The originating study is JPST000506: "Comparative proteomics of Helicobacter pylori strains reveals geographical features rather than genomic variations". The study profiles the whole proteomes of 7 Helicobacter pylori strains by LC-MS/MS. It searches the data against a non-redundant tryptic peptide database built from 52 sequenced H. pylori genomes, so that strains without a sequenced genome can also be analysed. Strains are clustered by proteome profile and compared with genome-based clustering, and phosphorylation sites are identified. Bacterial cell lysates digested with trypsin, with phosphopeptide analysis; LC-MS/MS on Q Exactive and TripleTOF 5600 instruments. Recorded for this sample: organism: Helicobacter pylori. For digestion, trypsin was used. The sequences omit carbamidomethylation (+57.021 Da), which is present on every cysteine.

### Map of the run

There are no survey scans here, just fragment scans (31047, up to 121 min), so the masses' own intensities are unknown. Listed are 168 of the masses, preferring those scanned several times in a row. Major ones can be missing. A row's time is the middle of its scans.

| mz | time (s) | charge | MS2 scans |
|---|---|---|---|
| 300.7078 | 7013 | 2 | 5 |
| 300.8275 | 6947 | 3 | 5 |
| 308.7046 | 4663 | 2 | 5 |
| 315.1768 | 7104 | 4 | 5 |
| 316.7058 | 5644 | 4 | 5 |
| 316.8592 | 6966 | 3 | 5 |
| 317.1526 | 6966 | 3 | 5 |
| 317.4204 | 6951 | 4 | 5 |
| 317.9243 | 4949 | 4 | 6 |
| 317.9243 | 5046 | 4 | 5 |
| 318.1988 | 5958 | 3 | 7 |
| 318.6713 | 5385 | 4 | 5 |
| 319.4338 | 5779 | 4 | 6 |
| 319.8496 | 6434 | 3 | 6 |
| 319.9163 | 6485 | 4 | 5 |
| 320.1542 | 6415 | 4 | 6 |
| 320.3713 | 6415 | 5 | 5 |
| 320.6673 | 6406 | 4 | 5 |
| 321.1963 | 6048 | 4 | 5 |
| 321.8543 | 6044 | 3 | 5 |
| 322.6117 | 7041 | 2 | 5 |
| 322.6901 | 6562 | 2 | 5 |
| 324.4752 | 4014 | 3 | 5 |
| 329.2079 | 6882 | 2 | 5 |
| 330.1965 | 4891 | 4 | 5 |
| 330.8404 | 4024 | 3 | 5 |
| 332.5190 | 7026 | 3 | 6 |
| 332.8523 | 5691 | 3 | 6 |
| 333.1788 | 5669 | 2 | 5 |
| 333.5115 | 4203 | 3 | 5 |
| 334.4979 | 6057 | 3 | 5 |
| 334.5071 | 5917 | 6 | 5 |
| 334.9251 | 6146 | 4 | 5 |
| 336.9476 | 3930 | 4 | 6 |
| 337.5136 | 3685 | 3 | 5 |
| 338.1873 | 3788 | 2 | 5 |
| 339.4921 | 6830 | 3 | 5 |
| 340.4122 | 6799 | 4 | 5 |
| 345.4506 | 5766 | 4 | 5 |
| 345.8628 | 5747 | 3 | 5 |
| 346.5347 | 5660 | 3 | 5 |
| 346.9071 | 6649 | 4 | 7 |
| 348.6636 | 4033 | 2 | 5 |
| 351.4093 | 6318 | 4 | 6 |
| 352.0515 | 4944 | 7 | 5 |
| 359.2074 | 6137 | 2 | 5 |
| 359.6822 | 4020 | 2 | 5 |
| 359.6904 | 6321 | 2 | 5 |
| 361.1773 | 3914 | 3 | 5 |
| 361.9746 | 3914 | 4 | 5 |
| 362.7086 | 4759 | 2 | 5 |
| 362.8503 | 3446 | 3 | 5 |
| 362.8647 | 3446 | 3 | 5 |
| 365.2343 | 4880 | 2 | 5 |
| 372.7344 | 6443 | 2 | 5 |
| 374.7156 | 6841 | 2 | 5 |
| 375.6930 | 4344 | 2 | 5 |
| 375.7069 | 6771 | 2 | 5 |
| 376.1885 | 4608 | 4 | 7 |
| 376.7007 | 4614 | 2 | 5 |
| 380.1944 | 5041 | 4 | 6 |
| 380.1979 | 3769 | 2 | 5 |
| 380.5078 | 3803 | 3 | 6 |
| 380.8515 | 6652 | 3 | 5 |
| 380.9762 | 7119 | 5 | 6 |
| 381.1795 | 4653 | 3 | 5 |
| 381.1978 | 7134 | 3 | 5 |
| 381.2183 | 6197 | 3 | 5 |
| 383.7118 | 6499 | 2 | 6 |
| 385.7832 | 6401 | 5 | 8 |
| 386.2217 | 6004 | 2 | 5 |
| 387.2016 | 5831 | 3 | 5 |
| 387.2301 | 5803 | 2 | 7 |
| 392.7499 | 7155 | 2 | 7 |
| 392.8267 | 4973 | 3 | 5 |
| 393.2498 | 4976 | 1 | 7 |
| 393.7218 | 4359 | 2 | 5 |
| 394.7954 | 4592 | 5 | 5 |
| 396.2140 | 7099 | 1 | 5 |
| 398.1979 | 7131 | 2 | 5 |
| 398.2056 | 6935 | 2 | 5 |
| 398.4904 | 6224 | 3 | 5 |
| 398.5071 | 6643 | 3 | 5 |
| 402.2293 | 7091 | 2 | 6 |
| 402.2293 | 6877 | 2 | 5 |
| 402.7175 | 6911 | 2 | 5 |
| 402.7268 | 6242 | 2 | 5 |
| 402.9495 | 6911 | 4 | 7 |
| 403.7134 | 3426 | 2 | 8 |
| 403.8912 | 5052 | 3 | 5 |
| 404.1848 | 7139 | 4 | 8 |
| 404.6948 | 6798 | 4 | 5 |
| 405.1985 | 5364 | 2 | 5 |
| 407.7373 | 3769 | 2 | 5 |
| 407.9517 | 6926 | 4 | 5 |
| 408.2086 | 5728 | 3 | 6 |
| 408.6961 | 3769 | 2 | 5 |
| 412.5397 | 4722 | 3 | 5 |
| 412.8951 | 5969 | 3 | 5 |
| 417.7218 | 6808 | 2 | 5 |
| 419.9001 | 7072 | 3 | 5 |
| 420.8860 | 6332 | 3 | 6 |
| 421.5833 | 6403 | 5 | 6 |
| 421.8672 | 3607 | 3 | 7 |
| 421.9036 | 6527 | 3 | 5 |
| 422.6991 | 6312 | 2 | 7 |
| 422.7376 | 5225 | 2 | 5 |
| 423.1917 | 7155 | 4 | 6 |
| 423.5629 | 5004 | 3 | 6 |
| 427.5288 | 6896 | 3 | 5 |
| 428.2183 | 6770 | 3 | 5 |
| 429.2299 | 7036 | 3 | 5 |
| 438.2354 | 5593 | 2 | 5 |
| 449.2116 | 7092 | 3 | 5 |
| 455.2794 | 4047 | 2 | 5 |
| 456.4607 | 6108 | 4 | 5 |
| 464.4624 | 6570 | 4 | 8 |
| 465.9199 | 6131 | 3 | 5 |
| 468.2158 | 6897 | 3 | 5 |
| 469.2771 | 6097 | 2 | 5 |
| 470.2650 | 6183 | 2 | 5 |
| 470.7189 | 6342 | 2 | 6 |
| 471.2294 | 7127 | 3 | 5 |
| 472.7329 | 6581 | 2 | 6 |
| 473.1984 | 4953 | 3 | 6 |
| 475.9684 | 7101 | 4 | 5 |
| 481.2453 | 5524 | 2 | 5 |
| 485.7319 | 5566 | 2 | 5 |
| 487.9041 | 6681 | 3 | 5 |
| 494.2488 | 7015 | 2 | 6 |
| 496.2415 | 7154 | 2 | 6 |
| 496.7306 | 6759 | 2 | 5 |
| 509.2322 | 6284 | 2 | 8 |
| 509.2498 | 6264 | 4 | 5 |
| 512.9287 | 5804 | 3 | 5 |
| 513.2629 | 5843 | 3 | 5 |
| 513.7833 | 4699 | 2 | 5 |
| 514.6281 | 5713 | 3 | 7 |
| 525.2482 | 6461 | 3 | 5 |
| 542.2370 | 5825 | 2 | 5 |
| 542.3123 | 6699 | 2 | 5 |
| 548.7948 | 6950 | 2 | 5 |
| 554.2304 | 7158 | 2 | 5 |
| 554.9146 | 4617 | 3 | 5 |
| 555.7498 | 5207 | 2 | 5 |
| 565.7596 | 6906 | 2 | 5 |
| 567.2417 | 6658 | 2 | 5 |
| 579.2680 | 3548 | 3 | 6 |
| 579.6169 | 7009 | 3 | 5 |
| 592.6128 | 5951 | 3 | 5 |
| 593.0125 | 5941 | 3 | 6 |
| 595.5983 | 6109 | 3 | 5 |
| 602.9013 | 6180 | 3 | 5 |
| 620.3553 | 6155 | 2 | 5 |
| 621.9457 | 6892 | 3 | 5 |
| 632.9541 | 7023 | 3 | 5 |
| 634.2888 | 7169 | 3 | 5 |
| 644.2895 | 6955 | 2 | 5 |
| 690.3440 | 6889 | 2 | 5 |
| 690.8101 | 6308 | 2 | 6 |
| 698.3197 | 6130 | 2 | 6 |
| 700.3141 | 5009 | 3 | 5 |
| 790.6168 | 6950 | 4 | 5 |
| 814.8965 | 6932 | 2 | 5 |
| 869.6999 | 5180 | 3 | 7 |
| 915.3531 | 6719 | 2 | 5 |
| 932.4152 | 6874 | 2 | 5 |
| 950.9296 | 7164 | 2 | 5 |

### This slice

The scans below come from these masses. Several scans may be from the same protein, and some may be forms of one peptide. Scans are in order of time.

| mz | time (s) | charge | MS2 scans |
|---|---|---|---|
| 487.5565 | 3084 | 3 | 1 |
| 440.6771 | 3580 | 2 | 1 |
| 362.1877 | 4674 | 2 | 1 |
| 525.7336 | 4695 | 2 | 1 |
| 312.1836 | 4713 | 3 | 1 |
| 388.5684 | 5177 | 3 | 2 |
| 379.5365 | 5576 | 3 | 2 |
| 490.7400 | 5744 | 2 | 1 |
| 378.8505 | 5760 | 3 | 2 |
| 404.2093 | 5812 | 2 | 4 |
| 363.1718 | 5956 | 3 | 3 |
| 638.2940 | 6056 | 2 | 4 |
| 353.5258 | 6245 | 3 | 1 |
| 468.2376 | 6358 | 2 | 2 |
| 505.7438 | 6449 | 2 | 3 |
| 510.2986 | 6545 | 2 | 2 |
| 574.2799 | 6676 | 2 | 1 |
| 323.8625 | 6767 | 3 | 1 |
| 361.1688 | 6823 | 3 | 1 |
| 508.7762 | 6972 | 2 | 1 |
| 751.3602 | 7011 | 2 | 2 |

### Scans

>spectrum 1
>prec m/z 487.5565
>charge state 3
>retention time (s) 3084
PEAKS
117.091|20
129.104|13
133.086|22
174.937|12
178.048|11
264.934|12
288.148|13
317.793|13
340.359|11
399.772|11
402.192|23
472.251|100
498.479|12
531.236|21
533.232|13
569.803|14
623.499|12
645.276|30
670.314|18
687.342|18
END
Annotation:
y4 472.251
b5 645.276
b3 402.192
b4 531.236
y6 687.342
y6-NH3 670.314
y1-H2O 129.104
b2 288.148
Candidates:
  RMNENENTPNNK (0.99)
Source protein: DUF1523 domain-containing protein (C2R72_00290, A0A2T6VYL2)

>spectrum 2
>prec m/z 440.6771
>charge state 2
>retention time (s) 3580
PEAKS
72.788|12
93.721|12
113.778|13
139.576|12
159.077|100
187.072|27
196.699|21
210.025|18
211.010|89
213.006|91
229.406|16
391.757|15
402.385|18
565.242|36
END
Annotation:
a2 159.077
y5 565.242
b2 187.072
Candidates:
  DAEGMSDR (0.90)
Source protein: Sensor histidine kinase CheAY (cheAY, O25153)

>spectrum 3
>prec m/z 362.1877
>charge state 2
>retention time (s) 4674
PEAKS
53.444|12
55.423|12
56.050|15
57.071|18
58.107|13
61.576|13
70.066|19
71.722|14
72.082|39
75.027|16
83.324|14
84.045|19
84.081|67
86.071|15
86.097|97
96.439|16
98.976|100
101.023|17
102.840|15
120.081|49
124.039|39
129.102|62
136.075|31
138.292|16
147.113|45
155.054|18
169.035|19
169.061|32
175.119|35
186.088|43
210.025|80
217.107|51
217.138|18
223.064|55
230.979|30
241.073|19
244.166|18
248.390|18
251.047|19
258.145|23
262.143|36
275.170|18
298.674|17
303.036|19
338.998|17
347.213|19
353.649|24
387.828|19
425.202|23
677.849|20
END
Annotation:
imm(L/I) 86.097
imm(K-NH3) 84.081
y1-H2O 129.102
y1 147.113
b3 186.088
y2 262.143
imm(Y) 136.075
y3 425.202
Candidates:
  GGALYDK (0.90)
Source protein: Cytochrome c oxidase accessory protein CcoG (ccoG, A0AAW9KPD9)

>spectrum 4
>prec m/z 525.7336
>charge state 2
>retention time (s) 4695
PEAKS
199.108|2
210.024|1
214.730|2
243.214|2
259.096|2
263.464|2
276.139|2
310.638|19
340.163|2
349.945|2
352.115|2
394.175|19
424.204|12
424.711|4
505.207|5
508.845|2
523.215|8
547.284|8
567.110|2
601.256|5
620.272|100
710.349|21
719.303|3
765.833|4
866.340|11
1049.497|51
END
Annotation:
y7 866.340
y6 719.303
Candidates:
  ALM[+15.9949]CEEGPK (0.90)
Source protein: DNA polymerase III subunit gamma/tau (dnaX, O25419)

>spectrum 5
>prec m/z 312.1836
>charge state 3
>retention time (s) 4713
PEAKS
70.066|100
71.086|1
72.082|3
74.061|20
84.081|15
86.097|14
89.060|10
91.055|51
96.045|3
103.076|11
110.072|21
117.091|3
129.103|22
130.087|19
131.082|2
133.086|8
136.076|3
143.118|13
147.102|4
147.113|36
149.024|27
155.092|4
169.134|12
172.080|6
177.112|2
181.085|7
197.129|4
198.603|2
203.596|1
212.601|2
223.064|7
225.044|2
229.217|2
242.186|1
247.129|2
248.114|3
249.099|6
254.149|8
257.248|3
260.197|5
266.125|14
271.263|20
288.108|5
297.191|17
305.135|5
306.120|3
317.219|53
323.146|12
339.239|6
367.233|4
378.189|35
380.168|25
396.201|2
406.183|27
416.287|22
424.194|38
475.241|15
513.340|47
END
Annotation: none made
Candidates: no peptide assigned
Seems to contain ions of: HQGTPVGLK/3 at m/z 312.85, with y1 147.113, y2 260.197, b2 266.125, y3 317.219, b3 323.146, y4 416.287, b4 424.194, y5 513.340

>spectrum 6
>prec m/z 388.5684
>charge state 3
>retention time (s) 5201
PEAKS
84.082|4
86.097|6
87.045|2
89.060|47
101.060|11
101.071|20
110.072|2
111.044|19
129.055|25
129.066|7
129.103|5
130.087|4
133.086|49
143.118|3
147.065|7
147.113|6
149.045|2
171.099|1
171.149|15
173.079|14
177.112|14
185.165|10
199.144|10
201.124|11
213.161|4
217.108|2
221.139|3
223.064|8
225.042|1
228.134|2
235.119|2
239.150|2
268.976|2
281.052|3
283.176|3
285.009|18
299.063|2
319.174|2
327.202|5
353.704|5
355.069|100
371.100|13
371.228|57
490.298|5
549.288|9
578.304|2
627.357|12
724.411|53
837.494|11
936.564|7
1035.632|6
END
Annotation:
y7 724.411
a2 101.071
y6 627.357
y8 837.494
y9 936.564
b2 129.066
imm(L/I) 86.097
y1 147.113
y10 1035.632
b4 327.202
y5 490.298
y1-H2O 129.103
y7-H2O²⁺ 353.704
y1-NH3 130.087
imm(K-NH3) 84.082
imm(H) 110.072
b3 228.134
internal PHGTGK 578.304
Candidates:
  GAVVLPHGTGKK (0.99)
Source protein: Large ribosomal subunit protein uL1 (rplA, P56029)

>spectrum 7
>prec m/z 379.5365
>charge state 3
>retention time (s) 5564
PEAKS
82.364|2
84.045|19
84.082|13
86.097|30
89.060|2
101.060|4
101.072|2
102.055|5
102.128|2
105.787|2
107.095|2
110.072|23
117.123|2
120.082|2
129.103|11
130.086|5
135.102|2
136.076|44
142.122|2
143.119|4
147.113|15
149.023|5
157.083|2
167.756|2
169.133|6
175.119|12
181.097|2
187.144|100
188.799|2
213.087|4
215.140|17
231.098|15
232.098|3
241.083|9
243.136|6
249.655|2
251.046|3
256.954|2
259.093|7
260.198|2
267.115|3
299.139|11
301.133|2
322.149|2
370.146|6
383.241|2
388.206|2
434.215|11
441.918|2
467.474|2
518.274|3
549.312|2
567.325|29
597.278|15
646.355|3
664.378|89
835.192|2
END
Annotation:
a2 187.144
y6 664.378
imm(L/I) 86.097
y5 567.325
imm(H) 110.072
imm(E-H2O) 84.045
b2 215.140
y1 147.113
internal EE-CO 231.098
imm(K-NH3) 84.082
y1-H2O 129.103
internal EE-H2O 241.083
internal EE 259.093
internal LE 243.136
y1-NH3 130.086
imm(E) 102.055
y9²⁺ 518.274
y3 383.241
y7-H2O²⁺ 388.206
internal PSH 322.149
y5-H2O 549.312
Candidates:
  TLEEPPSHVK (0.99)
Source protein: DNA polymerase III subunit gamma/tau (dnaX, O25419)

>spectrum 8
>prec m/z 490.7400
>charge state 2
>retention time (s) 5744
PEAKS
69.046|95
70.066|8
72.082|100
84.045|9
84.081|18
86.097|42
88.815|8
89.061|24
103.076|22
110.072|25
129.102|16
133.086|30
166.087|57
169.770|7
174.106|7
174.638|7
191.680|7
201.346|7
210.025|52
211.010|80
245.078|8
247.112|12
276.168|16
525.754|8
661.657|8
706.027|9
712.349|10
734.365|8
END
Annotation:
imm(V) 72.082
imm(L/I) 86.097
y2 276.168
b2 247.112
imm(E-H2O) 84.045
y6 734.365
Candidates:
  VM[+15.9949]DTLETR (0.85)
Source protein: Exonuclease (BB406_02175, A0AAE5NZJ4)

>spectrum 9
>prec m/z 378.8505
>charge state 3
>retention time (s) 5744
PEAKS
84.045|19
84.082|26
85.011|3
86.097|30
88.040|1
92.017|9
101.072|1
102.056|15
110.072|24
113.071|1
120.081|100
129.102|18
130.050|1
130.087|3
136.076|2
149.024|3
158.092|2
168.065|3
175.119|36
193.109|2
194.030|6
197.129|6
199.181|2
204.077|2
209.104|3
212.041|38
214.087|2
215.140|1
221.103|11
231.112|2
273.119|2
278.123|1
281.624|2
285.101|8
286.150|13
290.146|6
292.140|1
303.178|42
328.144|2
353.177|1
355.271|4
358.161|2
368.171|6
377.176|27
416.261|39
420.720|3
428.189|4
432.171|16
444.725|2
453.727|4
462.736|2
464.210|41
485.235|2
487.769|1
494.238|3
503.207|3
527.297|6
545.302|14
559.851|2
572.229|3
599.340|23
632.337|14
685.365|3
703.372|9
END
Annotation:
imm(F) 120.081
y2 303.178
y3 416.261
y1 175.119
imm(L/I) 86.097
imm(H) 110.072
imm(E-H2O) 84.045
b3 432.171
imm(E) 102.056
y5 632.337
y4 545.302
y2-NH3 286.150
y6 703.372
internal M[+15.9949]H 285.101
b3-CH4SO 368.171
y4-H2O 527.297
y8²⁺ 494.238
y7²⁺ 420.720
b5-H2O 572.229
b4 503.207
internal HA 209.104
y6-H2O 685.365
y1-NH3 158.092
b2-CH4SO 231.112
y8-H2O²⁺ 485.235
imm(Q) 101.072
Candidates:
  FM[+15.9949]HASELQR (0.99)
Source protein: UDP-N-acetylglucosamine 1-carboxyvinyltransferase (murA, P56189)

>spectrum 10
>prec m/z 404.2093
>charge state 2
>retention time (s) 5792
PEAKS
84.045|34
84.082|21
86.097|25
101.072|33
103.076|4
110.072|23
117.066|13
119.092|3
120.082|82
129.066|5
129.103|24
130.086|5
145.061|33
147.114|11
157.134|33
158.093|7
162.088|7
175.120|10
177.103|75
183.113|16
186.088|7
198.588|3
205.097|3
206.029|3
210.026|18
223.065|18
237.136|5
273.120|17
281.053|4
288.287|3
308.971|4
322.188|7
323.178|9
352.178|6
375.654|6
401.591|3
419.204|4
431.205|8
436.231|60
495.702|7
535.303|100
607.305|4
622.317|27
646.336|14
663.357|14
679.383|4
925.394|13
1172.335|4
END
Annotation:
y4 535.303
imm(F) 120.082
y3 436.231
imm(Q-NH3) 84.045
b2 145.061
imm(Q) 101.072
b3 273.120
y5-NH3 646.336
y5 663.357
a2 117.066
y1 175.120
internal GQ 186.088
y2 322.188
y1-NH3 158.093
y6-NH3²⁺ 352.178
y3-NH3 419.204
Candidates:
  SGQVNFR (0.99)
Source protein: Large ribosomal subunit protein uL1 (rplA, P56029)

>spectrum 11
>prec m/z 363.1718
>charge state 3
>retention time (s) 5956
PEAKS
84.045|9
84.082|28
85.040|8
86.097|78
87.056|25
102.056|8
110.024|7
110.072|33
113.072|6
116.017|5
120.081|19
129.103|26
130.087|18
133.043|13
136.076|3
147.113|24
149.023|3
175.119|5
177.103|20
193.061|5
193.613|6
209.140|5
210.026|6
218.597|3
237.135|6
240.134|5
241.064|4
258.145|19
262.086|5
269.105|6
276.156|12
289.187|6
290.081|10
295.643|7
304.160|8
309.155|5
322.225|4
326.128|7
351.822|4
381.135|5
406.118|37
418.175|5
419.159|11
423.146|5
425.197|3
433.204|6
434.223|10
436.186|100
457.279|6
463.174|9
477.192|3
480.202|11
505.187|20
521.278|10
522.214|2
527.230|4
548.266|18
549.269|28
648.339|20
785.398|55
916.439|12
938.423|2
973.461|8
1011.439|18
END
Annotation:
y3 436.186
imm(L/I) 86.097
y6 785.398
imm(H) 110.072
y4 549.269
imm(K-NH3) 84.082
y1-H2O 129.103
a1 87.056
y1 147.113
y5 648.339
y2-H2O 258.145
y1-NH3 130.087
imm(C(cam)) 133.043
y7 916.439
y2 276.156
y3-NH3 419.159
internal CE 290.081
imm(E-H2O) 84.045
imm(E) 102.056
y8 973.461
internal GMH 326.128
internal MH 269.105
internal HV 237.135
internal CE-CO 262.086
y3-H2O 418.175
b4-NH3 423.146
internal HV-CO 209.140
internal GMHV 425.197
y3²⁺ 218.597
b5-NH3 522.214
Candidates:
  NGMHVICEK (0.99)
Source protein: Oxidoreductase (B0X64_08075, A0A2A6YLP3)

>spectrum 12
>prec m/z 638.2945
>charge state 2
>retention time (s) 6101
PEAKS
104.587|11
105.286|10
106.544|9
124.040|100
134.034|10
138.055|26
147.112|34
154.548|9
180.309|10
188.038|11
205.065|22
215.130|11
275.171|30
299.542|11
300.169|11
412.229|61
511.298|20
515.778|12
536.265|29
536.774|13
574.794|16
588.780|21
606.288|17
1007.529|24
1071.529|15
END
Annotation:
y4 412.229
y1 147.112
y3 275.171
y11²⁺ 536.265
y11-CH4SO 1007.529
b2 205.065
y5 511.298
y11 1071.529
Candidates:
  GM[+15.9949]GGAM[+15.9949]DLVHGAK (0.90)
Source protein: Succinyl-CoA:3-ketoacid coenzyme A transferase subunit B (scoB, P56007)

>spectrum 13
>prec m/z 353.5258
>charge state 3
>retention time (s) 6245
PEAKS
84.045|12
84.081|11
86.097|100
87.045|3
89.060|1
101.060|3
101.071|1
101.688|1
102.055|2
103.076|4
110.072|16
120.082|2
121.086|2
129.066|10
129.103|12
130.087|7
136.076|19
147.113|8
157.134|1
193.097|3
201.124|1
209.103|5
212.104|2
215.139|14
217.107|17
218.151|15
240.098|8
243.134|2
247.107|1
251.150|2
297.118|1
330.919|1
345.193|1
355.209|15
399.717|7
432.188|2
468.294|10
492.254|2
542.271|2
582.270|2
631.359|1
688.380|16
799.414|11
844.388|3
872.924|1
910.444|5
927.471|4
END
Annotation:
imm(L/I) 86.097
imm(Y) 136.076
imm(H) 110.072
y6 688.380
y2 218.151
y3 355.209
a2 215.139
y1-H2O 129.103
imm(E-H2O) 84.045
y7-NH3 799.414
imm(K-NH3) 84.081
y4 468.294
y1 147.113
y1-NH3 130.087
internal HA 209.103
y8-H2O 927.471
imm(E) 102.055
b2 243.134
internal IH 251.150
y5 631.359
imm(Q) 101.071
y2-NH3 201.124
Candidates:
  IEQGYIHAK (0.99)
Source protein: UDP-N-acetylglucosamine 1-carboxyvinyltransferase (murA, P56189)

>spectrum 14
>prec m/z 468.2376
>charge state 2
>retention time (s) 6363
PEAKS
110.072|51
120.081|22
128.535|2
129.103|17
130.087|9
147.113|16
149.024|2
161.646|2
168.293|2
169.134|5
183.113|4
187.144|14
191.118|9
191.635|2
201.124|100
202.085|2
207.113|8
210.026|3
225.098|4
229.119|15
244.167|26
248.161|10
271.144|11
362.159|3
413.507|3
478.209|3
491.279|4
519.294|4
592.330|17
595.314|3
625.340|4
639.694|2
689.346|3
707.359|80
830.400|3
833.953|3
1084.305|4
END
Annotation:
a2 201.124
y7 707.359
y1-H2O 129.103
y6 592.330
y1 147.113
b2 229.119
y2 248.161
y1-NH3 130.087
y5 491.279
y7-H2O 689.346
Candidates:
  DLDTSGVTK (0.99)
Source protein: a variant or close relative of Plasminogen-binding protein PgbA (pgbA, Q9ZLW8)

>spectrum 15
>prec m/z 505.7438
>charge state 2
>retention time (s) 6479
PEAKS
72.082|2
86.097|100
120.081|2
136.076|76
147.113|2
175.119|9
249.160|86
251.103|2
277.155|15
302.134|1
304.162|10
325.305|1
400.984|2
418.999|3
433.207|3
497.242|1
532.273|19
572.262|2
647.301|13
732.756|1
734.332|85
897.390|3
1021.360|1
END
Annotation:
imm(L/I) 86.097
a2 249.160
y6 734.332
imm(Y) 136.076
y4 532.273
b2 277.155
y5 647.301
y2 304.162
y1 175.119
y7 897.390
y3 433.207
imm(V) 72.082
internal YS 251.103
internal SDV 302.134
Candidates:
  IYSDVEER (0.99)
Source protein: Sensor histidine kinase CheAY (cheAY, O25153)

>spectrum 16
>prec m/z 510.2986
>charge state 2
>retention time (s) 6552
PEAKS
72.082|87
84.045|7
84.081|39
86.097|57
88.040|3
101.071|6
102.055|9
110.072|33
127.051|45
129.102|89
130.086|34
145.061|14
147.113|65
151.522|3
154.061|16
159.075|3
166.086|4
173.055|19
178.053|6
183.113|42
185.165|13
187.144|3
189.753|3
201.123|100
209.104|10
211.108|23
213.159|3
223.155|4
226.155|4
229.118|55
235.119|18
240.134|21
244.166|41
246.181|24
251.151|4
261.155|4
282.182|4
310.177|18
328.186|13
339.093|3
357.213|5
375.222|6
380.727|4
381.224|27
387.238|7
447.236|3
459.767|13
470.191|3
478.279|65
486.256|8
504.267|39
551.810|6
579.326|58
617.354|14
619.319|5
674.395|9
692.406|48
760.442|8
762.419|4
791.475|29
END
Annotation:
a2 201.123
y1-H2O 129.102
imm(V) 72.082
y4 478.279
y1 147.113
y5 579.326
imm(L/I) 86.097
b2 229.118
y6 692.406
y2 244.166
imm(K-NH3) 84.081
y1-NH3 130.086
imm(H) 110.072
y7 791.475
y3 381.224
b2-H2O 211.108
internal PH 235.119
b3-H2O 310.177
internal VL-CO 185.165
b3 328.186
y6-H2O 674.395
a1 102.055
imm(E-H2O) 84.045
y7-H2O²⁺ 387.238
y2-H2O 226.155
internal VL 213.159
Candidates:
  EVVLTPHPK (0.99)
Source protein: a variant or close relative of Bifunctional NAD(P)H-hydrate repair enzyme Nnr (nnr, P56176)

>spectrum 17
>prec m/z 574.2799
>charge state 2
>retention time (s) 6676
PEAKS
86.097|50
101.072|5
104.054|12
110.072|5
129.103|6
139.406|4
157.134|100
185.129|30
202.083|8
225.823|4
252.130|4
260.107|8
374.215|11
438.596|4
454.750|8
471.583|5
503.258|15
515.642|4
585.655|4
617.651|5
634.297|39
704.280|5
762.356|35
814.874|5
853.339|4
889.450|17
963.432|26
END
Annotation:
a2 157.134
imm(L/I) 86.097
y5 634.297
y6 762.356
b2 185.129
y8 963.432
y4 503.258
imm(M) 104.054
y3 374.215
internal SN 202.083
internal QM 260.107
imm(Q) 101.072
Candidates:
  ALSNQMEQAR (0.99)
Source protein: Flagellar biosynthesis protein FlhA (flhA, O06758)

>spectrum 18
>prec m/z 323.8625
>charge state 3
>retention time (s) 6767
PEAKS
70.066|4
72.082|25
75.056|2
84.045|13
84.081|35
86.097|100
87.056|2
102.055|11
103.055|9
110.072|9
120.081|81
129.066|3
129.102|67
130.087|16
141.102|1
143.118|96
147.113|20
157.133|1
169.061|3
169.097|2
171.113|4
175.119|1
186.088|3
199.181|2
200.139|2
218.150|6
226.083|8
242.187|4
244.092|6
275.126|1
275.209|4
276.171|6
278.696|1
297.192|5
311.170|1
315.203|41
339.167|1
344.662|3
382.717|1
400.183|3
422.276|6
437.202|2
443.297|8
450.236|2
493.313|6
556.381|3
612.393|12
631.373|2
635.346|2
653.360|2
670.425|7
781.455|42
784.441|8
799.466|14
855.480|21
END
Annotation:
imm(L/I) 86.097
a2 143.118
y1-H2O 129.102
y7-H2O 781.455
y3 315.203
imm(K-NH3) 84.081
y1 147.113
y1-NH3 130.087
y7 799.466
imm(E-H2O) 84.045
imm(E) 102.055
internal EN-H2O 226.083
y4 443.297
y6 670.425
internal EN 244.092
y2 218.150
y3-H2O 297.192
b2 171.113
imm(P) 70.066
internal LK 242.187
y5 556.381
y2-H2O 200.139
imm(N) 87.056
internal PA 169.097
internal PA-CO 141.102
y5²⁺ 278.696
Candidates:
  GLENLKPAK (0.99)
Source protein: Large ribosomal subunit protein uL15 (rplO, A0A0B2E160)

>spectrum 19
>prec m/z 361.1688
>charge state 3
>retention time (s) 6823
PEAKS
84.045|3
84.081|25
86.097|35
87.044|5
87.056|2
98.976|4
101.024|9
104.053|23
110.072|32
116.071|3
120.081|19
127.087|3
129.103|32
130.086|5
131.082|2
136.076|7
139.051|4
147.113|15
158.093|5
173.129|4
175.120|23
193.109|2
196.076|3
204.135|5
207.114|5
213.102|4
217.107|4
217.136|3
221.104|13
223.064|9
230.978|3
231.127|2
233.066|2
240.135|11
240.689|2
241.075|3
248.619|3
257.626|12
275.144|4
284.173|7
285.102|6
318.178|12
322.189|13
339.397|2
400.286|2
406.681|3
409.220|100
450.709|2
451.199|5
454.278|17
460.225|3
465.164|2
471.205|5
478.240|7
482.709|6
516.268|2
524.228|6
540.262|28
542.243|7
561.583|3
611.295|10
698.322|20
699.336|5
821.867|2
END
Annotation:
y3 409.220
imm(H) 110.072
y4 540.262
imm(M) 104.053
y1 175.120
y6 698.322
imm(F) 120.081
y2 322.189
y5 611.295
b5 542.243
b5-CH4SO 478.240
internal M[+15.9949]H 285.102
b5-H2O 524.228
y8-H2O²⁺ 482.709
b4 471.205
y1-NH3 158.093
Candidates:
  VM[+15.9949]HSAMSFR (0.99)
Source protein: Protein hydE (F7218_07505, A0A7K1P1W0)

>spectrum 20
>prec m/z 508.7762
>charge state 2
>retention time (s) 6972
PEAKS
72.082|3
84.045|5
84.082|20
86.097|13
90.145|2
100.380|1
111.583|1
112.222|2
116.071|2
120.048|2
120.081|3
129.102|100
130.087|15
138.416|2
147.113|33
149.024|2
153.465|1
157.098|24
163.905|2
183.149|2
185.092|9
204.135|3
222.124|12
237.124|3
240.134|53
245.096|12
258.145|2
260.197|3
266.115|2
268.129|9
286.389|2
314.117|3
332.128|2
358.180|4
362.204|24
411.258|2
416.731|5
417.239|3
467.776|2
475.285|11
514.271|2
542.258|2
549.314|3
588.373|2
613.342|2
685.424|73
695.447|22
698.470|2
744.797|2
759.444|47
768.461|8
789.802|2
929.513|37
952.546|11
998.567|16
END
Annotation:
y1-H2O 129.102
y6 685.424
y8 929.513
y1 147.113
a2 157.098
y3 362.204
imm(K-NH3) 84.082
y1-NH3 130.087
imm(L/I) 86.097
internal PM[+15.9949] 245.096
y4 475.285
b2 185.092
b3-CH4SO 268.129
y7-CH4SO 768.461
imm(Q-NH3) 84.045
y7²⁺ 416.731
internal M[+15.9949]PL 358.180
b3-H2O 314.117
y2-NH3 258.145
internal PLIS 411.258
y5 588.373
b3 332.128
Candidates:
  SPM[+15.9949]PLISQK (0.99)
Source protein: Pyrroline-5-carboxylate reductase (proC, O25773)

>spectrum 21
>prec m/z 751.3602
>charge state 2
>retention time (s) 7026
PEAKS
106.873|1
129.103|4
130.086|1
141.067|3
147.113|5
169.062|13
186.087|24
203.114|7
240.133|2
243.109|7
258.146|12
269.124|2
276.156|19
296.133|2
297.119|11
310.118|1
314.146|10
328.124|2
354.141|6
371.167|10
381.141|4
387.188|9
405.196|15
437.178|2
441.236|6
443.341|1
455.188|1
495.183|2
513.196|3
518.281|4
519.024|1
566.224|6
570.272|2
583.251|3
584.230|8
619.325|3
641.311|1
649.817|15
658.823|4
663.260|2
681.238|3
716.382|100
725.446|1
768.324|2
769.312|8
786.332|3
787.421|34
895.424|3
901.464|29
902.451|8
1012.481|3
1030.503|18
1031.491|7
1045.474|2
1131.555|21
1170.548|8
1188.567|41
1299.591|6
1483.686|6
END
Annotation:
y6 716.382
y11 1188.567
y7 787.421
y8 901.464
b2 186.087
y10 1131.555
y2 276.156
y9 1030.503
y12-H2O²⁺ 649.817
y3 405.196
b2-NH3 169.062
y2-H2O 258.146
b3-NH3 297.119
b3 314.146
b4 371.167
y3-H2O 387.188
b8-NH3 769.312
y11-H2O 1170.548
b6-NH3 584.230
internal NQ 243.109
b4-NH3 354.141
y12-NH3 1299.591
internal PTLE 441.236
y1 147.113
y12²⁺ 658.823
y1-H2O 129.103
y4 518.281
b6-H2O 583.251
y5 619.325
b8 786.332
y9-H2O 1012.481
b3-H2O 296.133
b8-H2O 768.324
b5-NH3 455.188
y1-NH3 130.086
Candidates:
  ANQGTENAPTLEEK (0.99)
Source protein: Plasminogen-binding protein PgbA (pgbA, Q9ZLW8)

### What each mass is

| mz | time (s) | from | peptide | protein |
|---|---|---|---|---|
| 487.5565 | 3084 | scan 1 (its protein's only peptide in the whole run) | RMNENENTPNNK | DUF1523 domain-containing protein (A0A2T6VYL2) (rests on one peptide) |
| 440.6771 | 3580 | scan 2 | DAEGMSDR | cheAY |
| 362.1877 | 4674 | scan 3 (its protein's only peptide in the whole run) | GGALYDK | ccoG (rests on one peptide) |
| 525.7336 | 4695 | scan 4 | ALM[+15.9949]CEEGPK | dnaX |
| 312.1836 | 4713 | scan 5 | unassigned | - |
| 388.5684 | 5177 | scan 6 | GAVVLPHGTGKK | rplA |
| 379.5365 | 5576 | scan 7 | TLEEPPSHVK | dnaX |
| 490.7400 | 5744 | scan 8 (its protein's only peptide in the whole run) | VM[+15.9949]DTLETR | Exonuclease (A0AAE5NZJ4) (rests on one peptide) |
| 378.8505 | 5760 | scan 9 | FM[+15.9949]HASELQR | murA |
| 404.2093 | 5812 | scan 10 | SGQVNFR | rplA |
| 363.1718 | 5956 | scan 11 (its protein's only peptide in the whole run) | NGMHVICEK | Oxidoreductase (A0A2A6YLP3) (rests on one peptide) |
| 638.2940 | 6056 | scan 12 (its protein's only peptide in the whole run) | GM[+15.9949]GGAM[+15.9949]DLVHGAK | scoB (rests on one peptide) |
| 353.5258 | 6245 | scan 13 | IEQGYIHAK | murA |
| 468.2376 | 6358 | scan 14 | DLDTSGVTK | a variant or close relative of pgbA |
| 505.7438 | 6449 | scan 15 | IYSDVEER | cheAY |
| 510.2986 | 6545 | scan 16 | EVVLTPHPK | a variant or close relative of nnr |
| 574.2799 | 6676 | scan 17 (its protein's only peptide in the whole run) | ALSNQMEQAR | flhA (rests on one peptide) |
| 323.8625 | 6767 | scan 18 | GLENLKPAK | rplO |
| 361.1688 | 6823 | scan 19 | VM[+15.9949]HSAMSFR | Protein hydE (A0A7K1P1W0) |
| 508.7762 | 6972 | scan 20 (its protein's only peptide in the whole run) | SPM[+15.9949]PLISQK | proC (rests on one peptide) |
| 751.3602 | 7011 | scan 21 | ANQGTENAPTLEEK | pgbA |

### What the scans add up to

- Scans 2 and 15: 2 peptides of Sensor histidine kinase CheAY (cheAY, O25153). These scans cover residues 291-298 and 449-456 of its 803 residues.
- Scans 4 and 7: 2 peptides of DNA polymerase III subunit gamma/tau (dnaX, O25419). These scans cover residues 59-67 and 140-149 of its 578 residues.
- Scans 6 and 10: 2 peptides of Large ribosomal subunit protein uL1 (rplA, P56029). These scans cover residues 62-73 and 159-165 of its 234 residues.
- Scans 9 and 13: 2 peptides of UDP-N-acetylglucosamine 1-carboxyvinyltransferase (murA, P56189). These scans cover residues 140-148 and 335-343 of its 422 residues.
- Scans 14 and 21: 2 peptides of Plasminogen-binding protein PgbA (pgbA, Q9ZLW8) or of its close relatives.